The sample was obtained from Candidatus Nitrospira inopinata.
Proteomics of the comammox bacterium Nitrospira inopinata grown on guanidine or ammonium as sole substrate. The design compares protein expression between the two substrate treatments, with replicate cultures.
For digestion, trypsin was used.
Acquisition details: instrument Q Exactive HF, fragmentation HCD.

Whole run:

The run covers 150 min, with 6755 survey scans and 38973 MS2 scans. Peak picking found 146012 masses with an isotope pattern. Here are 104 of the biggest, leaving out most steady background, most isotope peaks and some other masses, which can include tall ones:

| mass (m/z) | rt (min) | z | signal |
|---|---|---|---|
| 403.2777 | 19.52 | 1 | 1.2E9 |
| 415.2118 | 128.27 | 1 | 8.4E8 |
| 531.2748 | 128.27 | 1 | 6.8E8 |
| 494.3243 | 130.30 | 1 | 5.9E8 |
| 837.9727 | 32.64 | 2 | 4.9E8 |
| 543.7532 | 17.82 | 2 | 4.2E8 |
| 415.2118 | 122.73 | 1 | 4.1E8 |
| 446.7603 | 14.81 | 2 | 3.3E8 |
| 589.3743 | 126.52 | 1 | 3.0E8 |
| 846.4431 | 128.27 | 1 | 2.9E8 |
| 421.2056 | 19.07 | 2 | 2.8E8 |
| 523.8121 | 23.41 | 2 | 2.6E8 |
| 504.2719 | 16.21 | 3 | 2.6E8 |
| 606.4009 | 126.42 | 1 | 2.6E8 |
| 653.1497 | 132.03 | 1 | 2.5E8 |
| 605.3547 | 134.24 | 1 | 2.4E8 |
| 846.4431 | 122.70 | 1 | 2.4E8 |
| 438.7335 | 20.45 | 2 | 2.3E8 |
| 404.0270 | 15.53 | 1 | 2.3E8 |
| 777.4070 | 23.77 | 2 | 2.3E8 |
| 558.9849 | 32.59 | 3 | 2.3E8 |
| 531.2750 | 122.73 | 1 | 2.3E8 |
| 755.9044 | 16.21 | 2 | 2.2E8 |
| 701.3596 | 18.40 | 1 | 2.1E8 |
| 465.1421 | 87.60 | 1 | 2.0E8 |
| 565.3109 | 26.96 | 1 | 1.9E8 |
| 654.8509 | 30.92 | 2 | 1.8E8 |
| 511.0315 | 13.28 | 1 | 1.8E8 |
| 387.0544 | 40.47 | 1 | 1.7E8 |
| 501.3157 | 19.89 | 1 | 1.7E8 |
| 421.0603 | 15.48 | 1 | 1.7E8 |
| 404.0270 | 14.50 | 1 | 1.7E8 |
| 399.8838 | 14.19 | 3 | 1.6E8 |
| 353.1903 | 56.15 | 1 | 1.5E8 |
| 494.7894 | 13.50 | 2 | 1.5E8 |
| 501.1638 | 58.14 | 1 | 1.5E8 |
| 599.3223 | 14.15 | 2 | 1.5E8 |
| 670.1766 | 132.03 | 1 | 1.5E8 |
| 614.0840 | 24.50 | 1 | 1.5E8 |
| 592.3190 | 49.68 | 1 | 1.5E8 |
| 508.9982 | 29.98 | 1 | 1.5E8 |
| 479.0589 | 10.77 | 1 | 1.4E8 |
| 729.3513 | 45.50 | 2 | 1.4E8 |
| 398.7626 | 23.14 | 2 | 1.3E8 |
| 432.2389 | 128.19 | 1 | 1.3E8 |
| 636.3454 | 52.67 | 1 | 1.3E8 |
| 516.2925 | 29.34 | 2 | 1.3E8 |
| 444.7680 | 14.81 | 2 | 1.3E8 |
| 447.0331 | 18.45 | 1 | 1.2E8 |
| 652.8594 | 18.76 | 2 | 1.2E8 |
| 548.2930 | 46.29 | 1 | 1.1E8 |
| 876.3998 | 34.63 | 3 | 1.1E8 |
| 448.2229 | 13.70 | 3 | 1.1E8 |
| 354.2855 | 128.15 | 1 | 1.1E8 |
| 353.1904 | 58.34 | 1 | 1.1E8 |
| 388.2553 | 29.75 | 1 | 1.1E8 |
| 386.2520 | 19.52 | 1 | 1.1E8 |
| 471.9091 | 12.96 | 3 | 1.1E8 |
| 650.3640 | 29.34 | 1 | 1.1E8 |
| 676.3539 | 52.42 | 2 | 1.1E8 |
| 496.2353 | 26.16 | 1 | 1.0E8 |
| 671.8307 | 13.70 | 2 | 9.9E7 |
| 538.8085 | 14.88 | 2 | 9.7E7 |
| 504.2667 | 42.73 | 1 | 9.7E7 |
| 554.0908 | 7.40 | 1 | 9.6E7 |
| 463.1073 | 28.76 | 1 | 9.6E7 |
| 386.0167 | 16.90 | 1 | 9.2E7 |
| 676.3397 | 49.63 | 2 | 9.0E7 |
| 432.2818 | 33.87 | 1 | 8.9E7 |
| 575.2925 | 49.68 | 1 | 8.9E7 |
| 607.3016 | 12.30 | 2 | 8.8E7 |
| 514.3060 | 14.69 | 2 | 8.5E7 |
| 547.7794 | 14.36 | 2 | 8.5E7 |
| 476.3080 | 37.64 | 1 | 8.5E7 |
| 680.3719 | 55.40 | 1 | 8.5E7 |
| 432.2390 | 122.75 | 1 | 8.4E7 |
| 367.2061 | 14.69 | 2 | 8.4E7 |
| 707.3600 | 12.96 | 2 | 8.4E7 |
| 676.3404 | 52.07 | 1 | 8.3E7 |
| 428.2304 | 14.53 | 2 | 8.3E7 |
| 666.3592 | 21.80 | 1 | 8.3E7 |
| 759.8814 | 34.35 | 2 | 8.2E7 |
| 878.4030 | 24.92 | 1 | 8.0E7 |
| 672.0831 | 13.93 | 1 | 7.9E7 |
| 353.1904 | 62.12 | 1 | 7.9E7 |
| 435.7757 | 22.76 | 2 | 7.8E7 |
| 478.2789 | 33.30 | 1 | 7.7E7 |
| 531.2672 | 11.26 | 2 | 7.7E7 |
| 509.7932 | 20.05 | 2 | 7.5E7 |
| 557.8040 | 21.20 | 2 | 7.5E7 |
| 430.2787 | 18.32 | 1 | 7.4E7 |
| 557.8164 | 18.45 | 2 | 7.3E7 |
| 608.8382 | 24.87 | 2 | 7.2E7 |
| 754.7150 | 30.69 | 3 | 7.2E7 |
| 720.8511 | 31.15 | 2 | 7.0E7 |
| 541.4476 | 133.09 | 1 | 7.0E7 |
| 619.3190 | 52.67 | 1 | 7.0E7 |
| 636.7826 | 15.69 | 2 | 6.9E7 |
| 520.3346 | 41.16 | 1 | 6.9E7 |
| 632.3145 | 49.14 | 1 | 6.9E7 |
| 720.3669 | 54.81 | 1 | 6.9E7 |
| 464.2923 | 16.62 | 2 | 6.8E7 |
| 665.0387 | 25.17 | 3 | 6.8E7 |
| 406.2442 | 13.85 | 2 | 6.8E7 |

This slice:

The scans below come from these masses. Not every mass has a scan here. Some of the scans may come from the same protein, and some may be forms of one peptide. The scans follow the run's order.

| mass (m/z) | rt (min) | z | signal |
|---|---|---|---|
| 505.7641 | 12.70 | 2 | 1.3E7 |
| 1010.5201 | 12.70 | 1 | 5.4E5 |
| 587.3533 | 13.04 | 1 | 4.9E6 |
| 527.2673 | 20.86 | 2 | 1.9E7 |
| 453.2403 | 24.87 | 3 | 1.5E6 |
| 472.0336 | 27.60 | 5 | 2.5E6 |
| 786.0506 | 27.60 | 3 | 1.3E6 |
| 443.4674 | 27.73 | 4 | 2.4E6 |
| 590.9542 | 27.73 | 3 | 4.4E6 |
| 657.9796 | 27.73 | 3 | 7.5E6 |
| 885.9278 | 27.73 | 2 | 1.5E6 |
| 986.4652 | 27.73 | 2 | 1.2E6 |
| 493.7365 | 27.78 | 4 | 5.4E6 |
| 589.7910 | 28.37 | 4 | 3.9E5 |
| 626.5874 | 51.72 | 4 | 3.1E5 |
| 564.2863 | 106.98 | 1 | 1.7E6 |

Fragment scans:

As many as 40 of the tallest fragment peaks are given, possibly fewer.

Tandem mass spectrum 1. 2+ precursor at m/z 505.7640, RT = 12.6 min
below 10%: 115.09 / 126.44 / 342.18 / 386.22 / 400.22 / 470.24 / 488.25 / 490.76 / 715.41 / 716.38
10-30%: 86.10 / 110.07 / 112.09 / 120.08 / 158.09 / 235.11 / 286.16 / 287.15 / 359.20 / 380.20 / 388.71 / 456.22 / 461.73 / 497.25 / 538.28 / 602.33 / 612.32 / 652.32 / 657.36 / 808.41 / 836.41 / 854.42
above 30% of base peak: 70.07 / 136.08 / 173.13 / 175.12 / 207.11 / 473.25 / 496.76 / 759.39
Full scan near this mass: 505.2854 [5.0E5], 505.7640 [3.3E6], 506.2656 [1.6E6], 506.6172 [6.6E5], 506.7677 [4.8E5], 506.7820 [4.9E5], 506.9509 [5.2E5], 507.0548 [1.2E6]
Peptide matches:
1. AYFRNPSR: 0.98
From: Uncharacterized protein (NITINOP_1648, A0A0S4KS99, Candidatus Nitrospira)
Assigned peaks: 207.11: a2, 175.12: y1, 759.39: y6-NH3, 136.08: imm(Y), 70.07: imm(P), 496.76: prec-H2O^2, 473.25: y4, 235.11: b2, 359.20: y3, 612.32: y5-NH3, 497.25: prec-NH3^2, 120.08: imm(F), 652.32: b5, 112.09: imm(R-NH3), 836.41: b7, 808.41: a7, 538.28: b4, 461.73: y7-NH3^2, 158.09: y1-NH3, 456.22: y4-NH3, 380.20: y6-NH3^2, 388.71: y6^2, 470.24: y7^2, 342.18: y3-NH3

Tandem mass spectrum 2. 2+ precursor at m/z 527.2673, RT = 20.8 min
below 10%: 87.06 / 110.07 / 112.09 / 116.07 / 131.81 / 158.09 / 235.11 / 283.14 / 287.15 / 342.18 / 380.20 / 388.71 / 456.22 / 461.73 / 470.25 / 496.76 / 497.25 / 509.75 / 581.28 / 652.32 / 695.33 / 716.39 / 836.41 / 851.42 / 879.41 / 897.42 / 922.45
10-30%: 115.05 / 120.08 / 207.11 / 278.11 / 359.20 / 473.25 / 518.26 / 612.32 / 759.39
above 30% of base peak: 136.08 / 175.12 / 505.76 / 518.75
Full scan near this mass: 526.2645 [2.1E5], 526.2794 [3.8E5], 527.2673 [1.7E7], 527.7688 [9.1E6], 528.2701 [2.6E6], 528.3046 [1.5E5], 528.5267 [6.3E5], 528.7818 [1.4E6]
Relative to scan 1, this peptide measures about 43.01 Da heavier. The peaks in common include that scan's y1, y3, y4, y6^2 and y7^2. Moved by the same mass: scan 1's b2 to 278.11, b4 to 581.28, b5 to 695.33, b7 to 879.41.
Peptide matches:
1. (+43.01)-AYFRNPSR: 0.90
From: Uncharacterized protein (NITINOP_1648, A0A0S4KS99, Candidatus Nitrospira)
Assigned peaks: 136.08: imm(Y), 175.12: y1, 518.75: prec-NH3^2, 759.39: y6-NH3, 612.32: y5-NH3, 359.20: y3, 473.25: y4, 518.26: prec-H2O^2, 120.08: imm(F), 115.05: b1, 278.11: b2, 922.45: y7-NH3, 87.06: a1, 695.33: b5, 112.09: imm(R-NH3), 879.41: b7, 461.73: y7-NH3^2, 581.28: b4, 851.42: a7, 380.20: y6-NH3^2, 158.09: y1-NH3, 456.22: y4-NH3, 342.18: y3-NH3, 388.71: y6^2, 470.25: y7^2

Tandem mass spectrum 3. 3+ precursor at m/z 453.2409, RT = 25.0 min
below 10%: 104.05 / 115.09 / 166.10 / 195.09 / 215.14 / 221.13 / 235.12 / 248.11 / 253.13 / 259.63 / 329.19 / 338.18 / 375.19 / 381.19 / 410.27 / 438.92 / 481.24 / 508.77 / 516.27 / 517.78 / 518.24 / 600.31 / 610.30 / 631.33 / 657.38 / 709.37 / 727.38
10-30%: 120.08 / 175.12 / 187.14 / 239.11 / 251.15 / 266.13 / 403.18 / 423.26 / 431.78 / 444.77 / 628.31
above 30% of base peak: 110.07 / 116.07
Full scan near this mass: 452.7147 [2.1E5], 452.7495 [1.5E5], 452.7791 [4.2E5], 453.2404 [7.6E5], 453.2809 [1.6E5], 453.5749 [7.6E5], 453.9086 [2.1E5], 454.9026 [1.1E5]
Peptide matches:
1. HTIEFVLHGAHP: 0.99
From: Uncharacterized protein (NITINOP_1648, A0A0S4KS99, Candidatus Nitrospira)
Assigned peaks: 110.07: imm(H), 116.07: y1, 120.08: imm(F), 239.11: b2, 187.14: TI-CO internal, 266.13: HGA internal, 251.15: LH internal, 628.31: b5, 403.18: HGAH internal, 518.24: y5, 481.24: b4, 195.09: HG internal, 727.38: b6, 259.63: y5^2, 381.19: y4, 215.14: TI internal, 610.30: b5-H2O, 517.78: b9^2, 508.77: b9-H2O^2, 709.37: b6-H2O, 253.13: y2, 631.33: y6, 235.12: y2-H2O, 600.31: a5

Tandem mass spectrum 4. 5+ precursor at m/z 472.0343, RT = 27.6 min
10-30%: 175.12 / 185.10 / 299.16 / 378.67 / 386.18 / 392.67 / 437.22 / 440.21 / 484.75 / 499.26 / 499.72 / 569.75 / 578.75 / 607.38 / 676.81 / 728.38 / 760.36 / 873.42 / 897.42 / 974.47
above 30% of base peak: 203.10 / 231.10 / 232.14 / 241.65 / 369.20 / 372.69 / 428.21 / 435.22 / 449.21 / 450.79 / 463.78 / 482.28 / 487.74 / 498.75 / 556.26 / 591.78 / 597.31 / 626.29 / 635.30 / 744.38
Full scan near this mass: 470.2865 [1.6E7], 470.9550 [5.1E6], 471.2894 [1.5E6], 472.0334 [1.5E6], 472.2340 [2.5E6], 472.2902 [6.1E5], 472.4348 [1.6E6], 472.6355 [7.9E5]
Peptide matches:
1. INRN(+0.98)SSSHVDASLTEFDLHGR: 0.55
2. IN(+0.98)RNSSSHVDASLTEFDLHGR: 0.40
From: Uncharacterized protein (NITINOP_1648, A0A0S4KS99, Candidatus Nitrospira)
Assigned peaks, taking the likeliest candidate: 556.26: b10^2, 744.38: y6, 626.29: b12-H2O^2, 369.20: y3, 597.31: y5, 482.28: y4, 591.78: b11^2, 232.14: y2, 449.21: b8^2, 372.69: y6^2, 635.30: b12^2, 428.21: y7-H2O^2, 203.10: TE-CO internal, 487.74: y8^2, 231.10: TE internal, 241.65: y4^2, 498.75: b9^2, 185.10: y3^2, 175.12: y1, 386.18: NRN(+0.98) internal, 873.42: y7, 499.26: b4, 760.36: b7, 897.42: b8, 437.22: y7^2, 974.47: y8, 440.21: b8-H2O^2, 299.16: y5^2

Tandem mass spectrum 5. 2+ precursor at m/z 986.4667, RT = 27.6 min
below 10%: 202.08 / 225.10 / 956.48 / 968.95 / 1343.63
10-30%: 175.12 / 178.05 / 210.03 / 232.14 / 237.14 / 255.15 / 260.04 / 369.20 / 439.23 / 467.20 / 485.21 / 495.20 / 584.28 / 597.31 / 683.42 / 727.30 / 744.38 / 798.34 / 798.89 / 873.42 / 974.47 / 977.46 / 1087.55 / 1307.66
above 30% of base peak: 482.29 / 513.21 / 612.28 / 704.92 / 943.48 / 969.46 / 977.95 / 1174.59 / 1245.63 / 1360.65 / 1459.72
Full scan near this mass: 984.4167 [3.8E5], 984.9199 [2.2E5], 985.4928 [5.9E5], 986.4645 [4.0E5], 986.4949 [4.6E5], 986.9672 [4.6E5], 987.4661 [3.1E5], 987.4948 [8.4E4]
Peptide matches:
1. NSSSHVDASLTEFDLHGR: 0.99
From: Uncharacterized protein (NITINOP_1648, A0A0S4KS99, Candidatus Nitrospira)
Assigned peaks: 1360.65: y12, 482.29: y4, 513.21: b5, 1459.72: y13, 612.28: b6, 1245.63: y11, 1174.59: y10, 977.95: prec-NH3^2, 974.47: y8, 485.21: a5, 495.20: b5-H2O, 727.30: b7, 798.89: y14^2, 1087.55: y9, 232.14: y2, 584.28: a6, 744.38: y6, 873.42: y7, 369.20: y3, 798.34: b8, 175.12: y1, 977.46: prec-H2O^2, 597.31: y5, 237.14: HV internal, 225.10: SH internal, 202.08: b2, 1343.63: y12-NH3

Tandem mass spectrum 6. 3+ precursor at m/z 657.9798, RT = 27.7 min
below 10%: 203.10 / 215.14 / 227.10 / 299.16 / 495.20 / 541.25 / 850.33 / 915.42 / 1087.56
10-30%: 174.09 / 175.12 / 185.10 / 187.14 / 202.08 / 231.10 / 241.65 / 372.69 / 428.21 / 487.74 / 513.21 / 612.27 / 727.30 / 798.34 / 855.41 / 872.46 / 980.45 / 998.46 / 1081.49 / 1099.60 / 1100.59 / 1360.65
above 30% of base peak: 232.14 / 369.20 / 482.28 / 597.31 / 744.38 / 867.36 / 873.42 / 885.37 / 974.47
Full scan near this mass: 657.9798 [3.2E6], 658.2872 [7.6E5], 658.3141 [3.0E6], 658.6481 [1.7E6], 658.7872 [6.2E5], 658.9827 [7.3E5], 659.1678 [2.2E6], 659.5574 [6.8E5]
The same neutral mass as scan 5, in a different charge state and at about the same time. The peaks in common include scan 5's y3, y4, y5, y6, y7, y8, y9 and y12.
Peptide matches:
1. NSSSHVDASLTEFDLHGR: 0.98
From: Uncharacterized protein (NITINOP_1648, A0A0S4KS99, Candidatus Nitrospira)
Assigned peaks: 744.38: y6, 974.47: y8, 482.28: y4, 873.42: y7, 597.31: y5, 867.36: b9-H2O, 885.37: b9, 369.20: y3, 232.14: y2, 187.14: LT-CO internal, 798.34: b8, 372.69: y6^2, 612.27: b6, 980.45: b10-H2O, 175.12: y1, 727.30: b7, 513.21: b5, 231.10: TE internal, 487.74: y8^2, 1081.49: b11-H2O, 202.08: b2, 185.10: y3^2, 998.46: b10, 428.21: y7-H2O^2, 1360.65: y12, 174.09: a2, 241.65: y4^2, 855.41: y7-H2O, 203.10: TE-CO internal, 541.25: b11-H2O^2, 1087.56: y9, 299.16: y5^2, 495.20: b5-H2O, 215.14: LT internal

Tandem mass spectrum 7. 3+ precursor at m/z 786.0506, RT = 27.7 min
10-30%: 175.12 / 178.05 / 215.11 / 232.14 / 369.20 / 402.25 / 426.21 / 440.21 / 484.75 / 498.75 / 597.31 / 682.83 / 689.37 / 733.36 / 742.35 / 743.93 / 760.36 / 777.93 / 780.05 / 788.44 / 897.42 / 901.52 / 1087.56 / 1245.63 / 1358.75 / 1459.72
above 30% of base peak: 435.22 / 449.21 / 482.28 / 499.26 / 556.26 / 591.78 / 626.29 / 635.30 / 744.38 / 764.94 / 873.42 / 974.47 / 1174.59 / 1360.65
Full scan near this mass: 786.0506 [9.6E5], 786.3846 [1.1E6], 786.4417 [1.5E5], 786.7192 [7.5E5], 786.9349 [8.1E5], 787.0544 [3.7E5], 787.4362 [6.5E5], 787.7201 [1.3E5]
Compared with scan 5, the neutral mass is about 384.21 Da heavier. The peaks in common include scan 5's y6, y7, y8, y9, y10, y11, y12 and y13. Moved by the same mass: that scan's b5 to 897.42 (b8 here).
Peptide matches:
1. INRN(+0.98)SSSHVDASLTEFDLHGR: 0.70
2. IN(+0.98)RNSSSHVDASLTEFDLHGR: 0.30
From: Uncharacterized protein (NITINOP_1648, A0A0S4KS99, Candidatus Nitrospira)
Assigned peaks, taking the likeliest candidate: 556.26: b10^2, 449.21: b8^2, 974.47: y8, 1360.65: y12, 626.29: b12-H2O^2, 1174.59: y10, 482.28: y4, 591.78: b11^2, 635.30: b12^2, 873.42: y7, 499.26: b4, 744.38: y6, 760.36: b7, 498.75: b9^2, 1087.56: y9, 1245.63: y11, 897.42: b8, 440.21: b8-H2O^2, 175.12: y1, 597.31: y5, 733.36: b14-H2O^2, 215.11: y2-NH3, 369.20: y3, 682.83: b13-H2O^2, 1459.72: y13, 780.05: prec-H2O^3, 232.14: y2

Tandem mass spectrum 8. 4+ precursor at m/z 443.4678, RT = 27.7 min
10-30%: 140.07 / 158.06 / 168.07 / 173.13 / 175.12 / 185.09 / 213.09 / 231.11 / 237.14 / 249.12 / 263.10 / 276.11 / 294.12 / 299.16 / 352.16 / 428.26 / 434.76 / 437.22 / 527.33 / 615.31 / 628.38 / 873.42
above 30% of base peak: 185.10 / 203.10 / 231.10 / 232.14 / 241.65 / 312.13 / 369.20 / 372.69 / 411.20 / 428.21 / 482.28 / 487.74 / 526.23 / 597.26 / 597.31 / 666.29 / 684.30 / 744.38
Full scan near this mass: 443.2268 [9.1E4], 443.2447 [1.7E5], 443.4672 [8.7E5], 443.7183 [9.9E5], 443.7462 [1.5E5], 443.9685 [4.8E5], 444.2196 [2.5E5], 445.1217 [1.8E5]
Against scan 6, this peptide measures about 201.08 Da lighter. The two peak together, so the shorter may have broken off the longer in the ion source. Shared peaks include scan 6's y4, y4^2, y5, y5^2, y6, y6^2, y7 and y8^2. Shifted by that mass: that scan's b5 to 312.13 (b3 here), b6 to 411.20 (b4 here), b7 to 526.23 (b5 here), b8 to 597.26 (b6 here), b9 to 684.30 (b7 here).
Peptide matches:
1. SSHVDASLTEFDLHGR: 0.99
From: Uncharacterized protein (NITINOP_1648, A0A0S4KS99, Candidatus Nitrospira)
Assigned peaks: 744.38: y6, 203.10: TE-CO internal, 369.20: y3, 482.28: y4, 597.31: y5, 232.14: y2, 372.69: y6^2, 231.10: TE internal, 312.13: b3, 666.29: b7-H2O, 684.30: b7, 428.21: y7-H2O^2, 241.65: y4^2, 526.23: b5, 185.10: y3^2, 487.74: y8^2, 411.20: b4, 597.26: b6, 175.12: y1, 873.42: y7, 294.12: b3-H2O, 437.22: y7^2, 299.16: y5^2, 352.16: HVD internal, 237.14: HV internal, 263.10: FD internal, 213.09: TE-H2O internal

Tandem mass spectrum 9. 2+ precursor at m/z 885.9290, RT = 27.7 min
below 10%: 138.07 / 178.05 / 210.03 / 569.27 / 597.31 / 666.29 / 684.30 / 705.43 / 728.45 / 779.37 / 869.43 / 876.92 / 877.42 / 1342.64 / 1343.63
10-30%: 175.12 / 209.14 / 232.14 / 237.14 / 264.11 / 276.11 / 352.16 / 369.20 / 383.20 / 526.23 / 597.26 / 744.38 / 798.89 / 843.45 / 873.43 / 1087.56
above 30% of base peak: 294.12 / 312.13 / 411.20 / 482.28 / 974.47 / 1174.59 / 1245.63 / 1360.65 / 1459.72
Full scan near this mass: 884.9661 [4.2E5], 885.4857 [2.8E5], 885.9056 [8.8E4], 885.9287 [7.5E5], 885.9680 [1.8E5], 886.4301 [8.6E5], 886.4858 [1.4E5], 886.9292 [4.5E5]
The same neutral mass as scan 8, at another charge and at about the same time. Shared peaks include that scan's b7, y1, y2, y3, y4, y5, y6 and y7.
Peptide matches:
1. SSHVDASLTEFDLHGR: 0.99
From: Uncharacterized protein (NITINOP_1648, A0A0S4KS99, Candidatus Nitrospira)
Assigned peaks: 312.13: b3, 1360.65: y12, 1174.59: y10, 482.28: y4, 1459.72: y13, 1245.63: y11, 294.12: b3-H2O, 974.47: y8, 411.20: b4, 526.23: b5, 1087.56: y9, 798.89: y14^2, 237.14: HV internal, 209.14: HV-CO internal, 597.26: b6, 744.38: y6, 873.43: y7, 383.20: a4, 232.14: y2, 352.16: HVD internal, 369.20: y3, 175.12: y1, 684.30: b7, 877.42: prec-NH3^2, 666.29: b7-H2O, 1343.63: y12-NH3, 597.31: y5, 779.37: b8-H2O, 1342.64: y12-H2O, 876.92: prec-H2O^2, 569.27: a6

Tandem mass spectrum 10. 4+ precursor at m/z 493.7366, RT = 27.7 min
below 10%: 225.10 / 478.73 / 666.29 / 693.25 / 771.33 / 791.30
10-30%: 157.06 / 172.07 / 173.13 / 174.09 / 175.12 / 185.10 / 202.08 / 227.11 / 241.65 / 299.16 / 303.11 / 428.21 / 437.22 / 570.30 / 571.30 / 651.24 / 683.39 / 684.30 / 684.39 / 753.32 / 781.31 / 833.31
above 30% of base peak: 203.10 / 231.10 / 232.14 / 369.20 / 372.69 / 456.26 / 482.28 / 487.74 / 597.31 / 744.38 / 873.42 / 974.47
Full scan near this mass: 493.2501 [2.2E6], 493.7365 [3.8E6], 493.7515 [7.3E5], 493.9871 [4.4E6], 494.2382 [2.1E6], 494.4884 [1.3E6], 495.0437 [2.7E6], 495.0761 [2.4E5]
The same neutral mass as scan 6, in a different charge state and at about the same time. Recurring here: that scan's y4^2, y5, y5^2, y6, y6^2, y7, y8 and y8^2.
Peptide matches:
1. NSSSHVDASLTEFDLHGR: 0.99
From: Uncharacterized protein (NITINOP_1648, A0A0S4KS99, Candidatus Nitrospira)
Assigned peaks: 744.38: y6, 597.31: y5, 482.28: y4, 369.20: y3, 232.14: y2, 487.74: y8^2, 873.42: y7, 974.47: y8, 372.69: y6^2, 203.10: TE-CO internal, 231.10: TE internal, 428.21: y7-H2O^2, 241.65: y4^2, 185.10: y3^2, 174.09: a2, 437.22: y7^2, 175.12: y1, 299.16: y5^2, 202.08: b2, 781.31: b8-NH3, 478.73: y8-H2O^2, 225.10: SH internal

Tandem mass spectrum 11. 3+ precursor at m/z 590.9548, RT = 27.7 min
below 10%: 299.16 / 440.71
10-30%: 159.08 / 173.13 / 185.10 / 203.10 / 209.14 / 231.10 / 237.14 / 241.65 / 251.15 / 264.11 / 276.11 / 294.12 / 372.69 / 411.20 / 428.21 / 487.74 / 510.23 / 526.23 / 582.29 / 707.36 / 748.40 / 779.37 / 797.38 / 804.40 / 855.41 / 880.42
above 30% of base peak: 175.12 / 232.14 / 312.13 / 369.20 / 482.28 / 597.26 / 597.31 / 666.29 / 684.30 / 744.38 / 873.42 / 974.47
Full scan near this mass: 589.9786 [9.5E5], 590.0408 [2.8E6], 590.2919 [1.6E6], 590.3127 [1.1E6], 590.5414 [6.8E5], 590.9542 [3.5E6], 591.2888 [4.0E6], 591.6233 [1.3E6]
Same neutral mass as scan 8, in a different charge state and at about the same time. The peaks in common include that scan's y4, y4^2, y5, y5^2, y6, y6^2, y7 and y8^2.
Peptide matches:
1. SSHVDASLTEFDLHGR: 0.99
From: Uncharacterized protein (NITINOP_1648, A0A0S4KS99, Candidatus Nitrospira)
Assigned peaks: 744.38: y6, 482.28: y4, 597.31: y5, 873.42: y7, 974.47: y8, 369.20: y3, 312.13: b3, 684.30: b7, 666.29: b7-H2O, 232.14: y2, 597.26: b6, 175.12: y1, 411.20: b4, 779.37: b8-H2O, 294.12: b3-H2O, 526.23: b5, 185.10: y3^2, 372.69: y6^2, 880.42: b9-H2O, 231.10: TE internal, 241.65: y4^2, 428.21: y7-H2O^2, 855.41: y7-H2O, 203.10: TE-CO internal, 797.38: b8, 237.14: HV internal, 209.14: HV-CO internal, 487.74: y8^2, 159.08: AS internal, 251.15: LH internal, 440.71: b9-H2O^2, 299.16: y5^2

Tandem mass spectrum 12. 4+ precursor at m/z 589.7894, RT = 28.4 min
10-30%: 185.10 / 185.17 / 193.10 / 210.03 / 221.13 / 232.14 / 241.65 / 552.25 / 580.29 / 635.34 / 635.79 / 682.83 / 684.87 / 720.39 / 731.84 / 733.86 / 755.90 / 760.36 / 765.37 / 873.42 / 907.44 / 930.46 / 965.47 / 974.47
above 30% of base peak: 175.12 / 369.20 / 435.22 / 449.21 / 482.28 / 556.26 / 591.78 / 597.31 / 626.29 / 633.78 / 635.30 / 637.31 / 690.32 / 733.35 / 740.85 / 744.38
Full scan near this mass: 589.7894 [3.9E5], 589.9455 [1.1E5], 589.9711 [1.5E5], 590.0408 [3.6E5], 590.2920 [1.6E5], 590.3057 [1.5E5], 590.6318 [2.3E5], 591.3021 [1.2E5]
Peptide matches:
1. IN(+0.98)RNSSSHVDASLTEFDLHGR: 0.45
2. INRN(+0.98)SSSHVDASLTEFDLHGR: 0.45
From: Uncharacterized protein (NITINOP_1648, A0A0S4KS99, Candidatus Nitrospira)
Assigned peaks, taking the likeliest candidate: 626.29: b12-H2O^2, 597.31: y5, 744.38: y6, 369.20: y3, 635.30: b12^2, 556.26: b10^2, 482.28: y4, 175.12: y1, 591.78: b11^2, 449.21: b8^2, 232.14: y2, 873.42: y7, 974.47: y8, 682.83: b13-H2O^2, 760.36: b7, 580.29: y5-NH3, 185.10: y3^2, 241.65: y4^2

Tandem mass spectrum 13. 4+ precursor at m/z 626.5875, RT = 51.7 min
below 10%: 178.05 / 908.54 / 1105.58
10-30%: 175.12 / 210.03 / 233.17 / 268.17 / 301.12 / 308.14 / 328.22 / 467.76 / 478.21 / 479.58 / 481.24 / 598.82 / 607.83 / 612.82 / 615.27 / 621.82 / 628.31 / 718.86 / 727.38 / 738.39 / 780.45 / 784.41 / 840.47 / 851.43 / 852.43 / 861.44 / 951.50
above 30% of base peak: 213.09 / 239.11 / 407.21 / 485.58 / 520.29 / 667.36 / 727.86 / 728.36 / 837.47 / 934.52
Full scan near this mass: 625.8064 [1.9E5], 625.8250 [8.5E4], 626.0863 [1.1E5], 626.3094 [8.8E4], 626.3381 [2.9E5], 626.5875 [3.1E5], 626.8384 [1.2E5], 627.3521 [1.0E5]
Peptide matches:
1. HTIEFVLHGAHPDIPGIFITMR selected as M+2: 0.99
From: Uncharacterized protein (NITINOP_1648, A0A0S4KS99, Candidatus Nitrospira)
Assigned peaks: 934.52: y8, 667.36: y5, 837.47: y7, 485.58: b13^3, 520.29: y4, 728.36: b13^2+i, 727.86: b13^2, 239.11: b2, 407.21: y3, 213.09: PD internal, 467.76: y8^2, 852.43: b16-H2O^2, 718.86: b13-H2O^2, 175.12: y1, 621.82: b11^2, 268.17: IPG internal, 727.38: b6, 628.31: b5, 780.45: y6, 784.41: b14^2, 840.47: b7, 861.44: b16^2, 612.82: b11-H2O^2, 481.24: b4, 1105.58: b10

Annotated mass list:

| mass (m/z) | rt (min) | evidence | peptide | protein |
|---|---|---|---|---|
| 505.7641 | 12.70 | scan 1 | AYFRNPSR | Uncharacterized protein (A0A0S4KS99) |
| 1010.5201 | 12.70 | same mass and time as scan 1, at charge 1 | AYFRNPSR | Uncharacterized protein (A0A0S4KS99) |
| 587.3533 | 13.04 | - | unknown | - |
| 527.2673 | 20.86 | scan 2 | (+43.01)-AYFRNPSR | Uncharacterized protein (A0A0S4KS99) |
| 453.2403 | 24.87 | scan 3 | HTIEFVLHGAHP | Uncharacterized protein (A0A0S4KS99) |
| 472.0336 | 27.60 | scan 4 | INRN(+0.98)SSSHVDASLTEFDLHGR (site uncertain) | Uncharacterized protein (A0A0S4KS99) |
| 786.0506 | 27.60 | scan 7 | INRN(+0.98)SSSHVDASLTEFDLHGR (site uncertain) | Uncharacterized protein (A0A0S4KS99) |
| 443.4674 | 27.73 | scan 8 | SSHVDASLTEFDLHGR | Uncharacterized protein (A0A0S4KS99) |
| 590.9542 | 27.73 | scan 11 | SSHVDASLTEFDLHGR | Uncharacterized protein (A0A0S4KS99) |
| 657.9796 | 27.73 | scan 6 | NSSSHVDASLTEFDLHGR | Uncharacterized protein (A0A0S4KS99) |
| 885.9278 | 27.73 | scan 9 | SSHVDASLTEFDLHGR | Uncharacterized protein (A0A0S4KS99) |
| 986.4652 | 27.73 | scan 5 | NSSSHVDASLTEFDLHGR | Uncharacterized protein (A0A0S4KS99) |
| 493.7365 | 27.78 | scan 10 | NSSSHVDASLTEFDLHGR | Uncharacterized protein (A0A0S4KS99) |
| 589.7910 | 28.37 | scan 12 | IN(+0.98)RNSSSHVDASLTEFDLHGR (site uncertain) | Uncharacterized protein (A0A0S4KS99) |
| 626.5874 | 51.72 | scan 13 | HTIEFVLHGAHPDIPGIFITMR selected as M+2 | Uncharacterized protein (A0A0S4KS99) |
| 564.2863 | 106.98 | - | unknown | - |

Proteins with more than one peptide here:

- Scans 1, 2, 3, 4, 5, 6, 7, 8, 9, 10, 11, 12 and 13: 6 peptides of Uncharacterized protein (NITINOP_1648, A0A0S4KS99, Candidatus Nitrospira). These scans cover residues 96-146 of its 211 residues.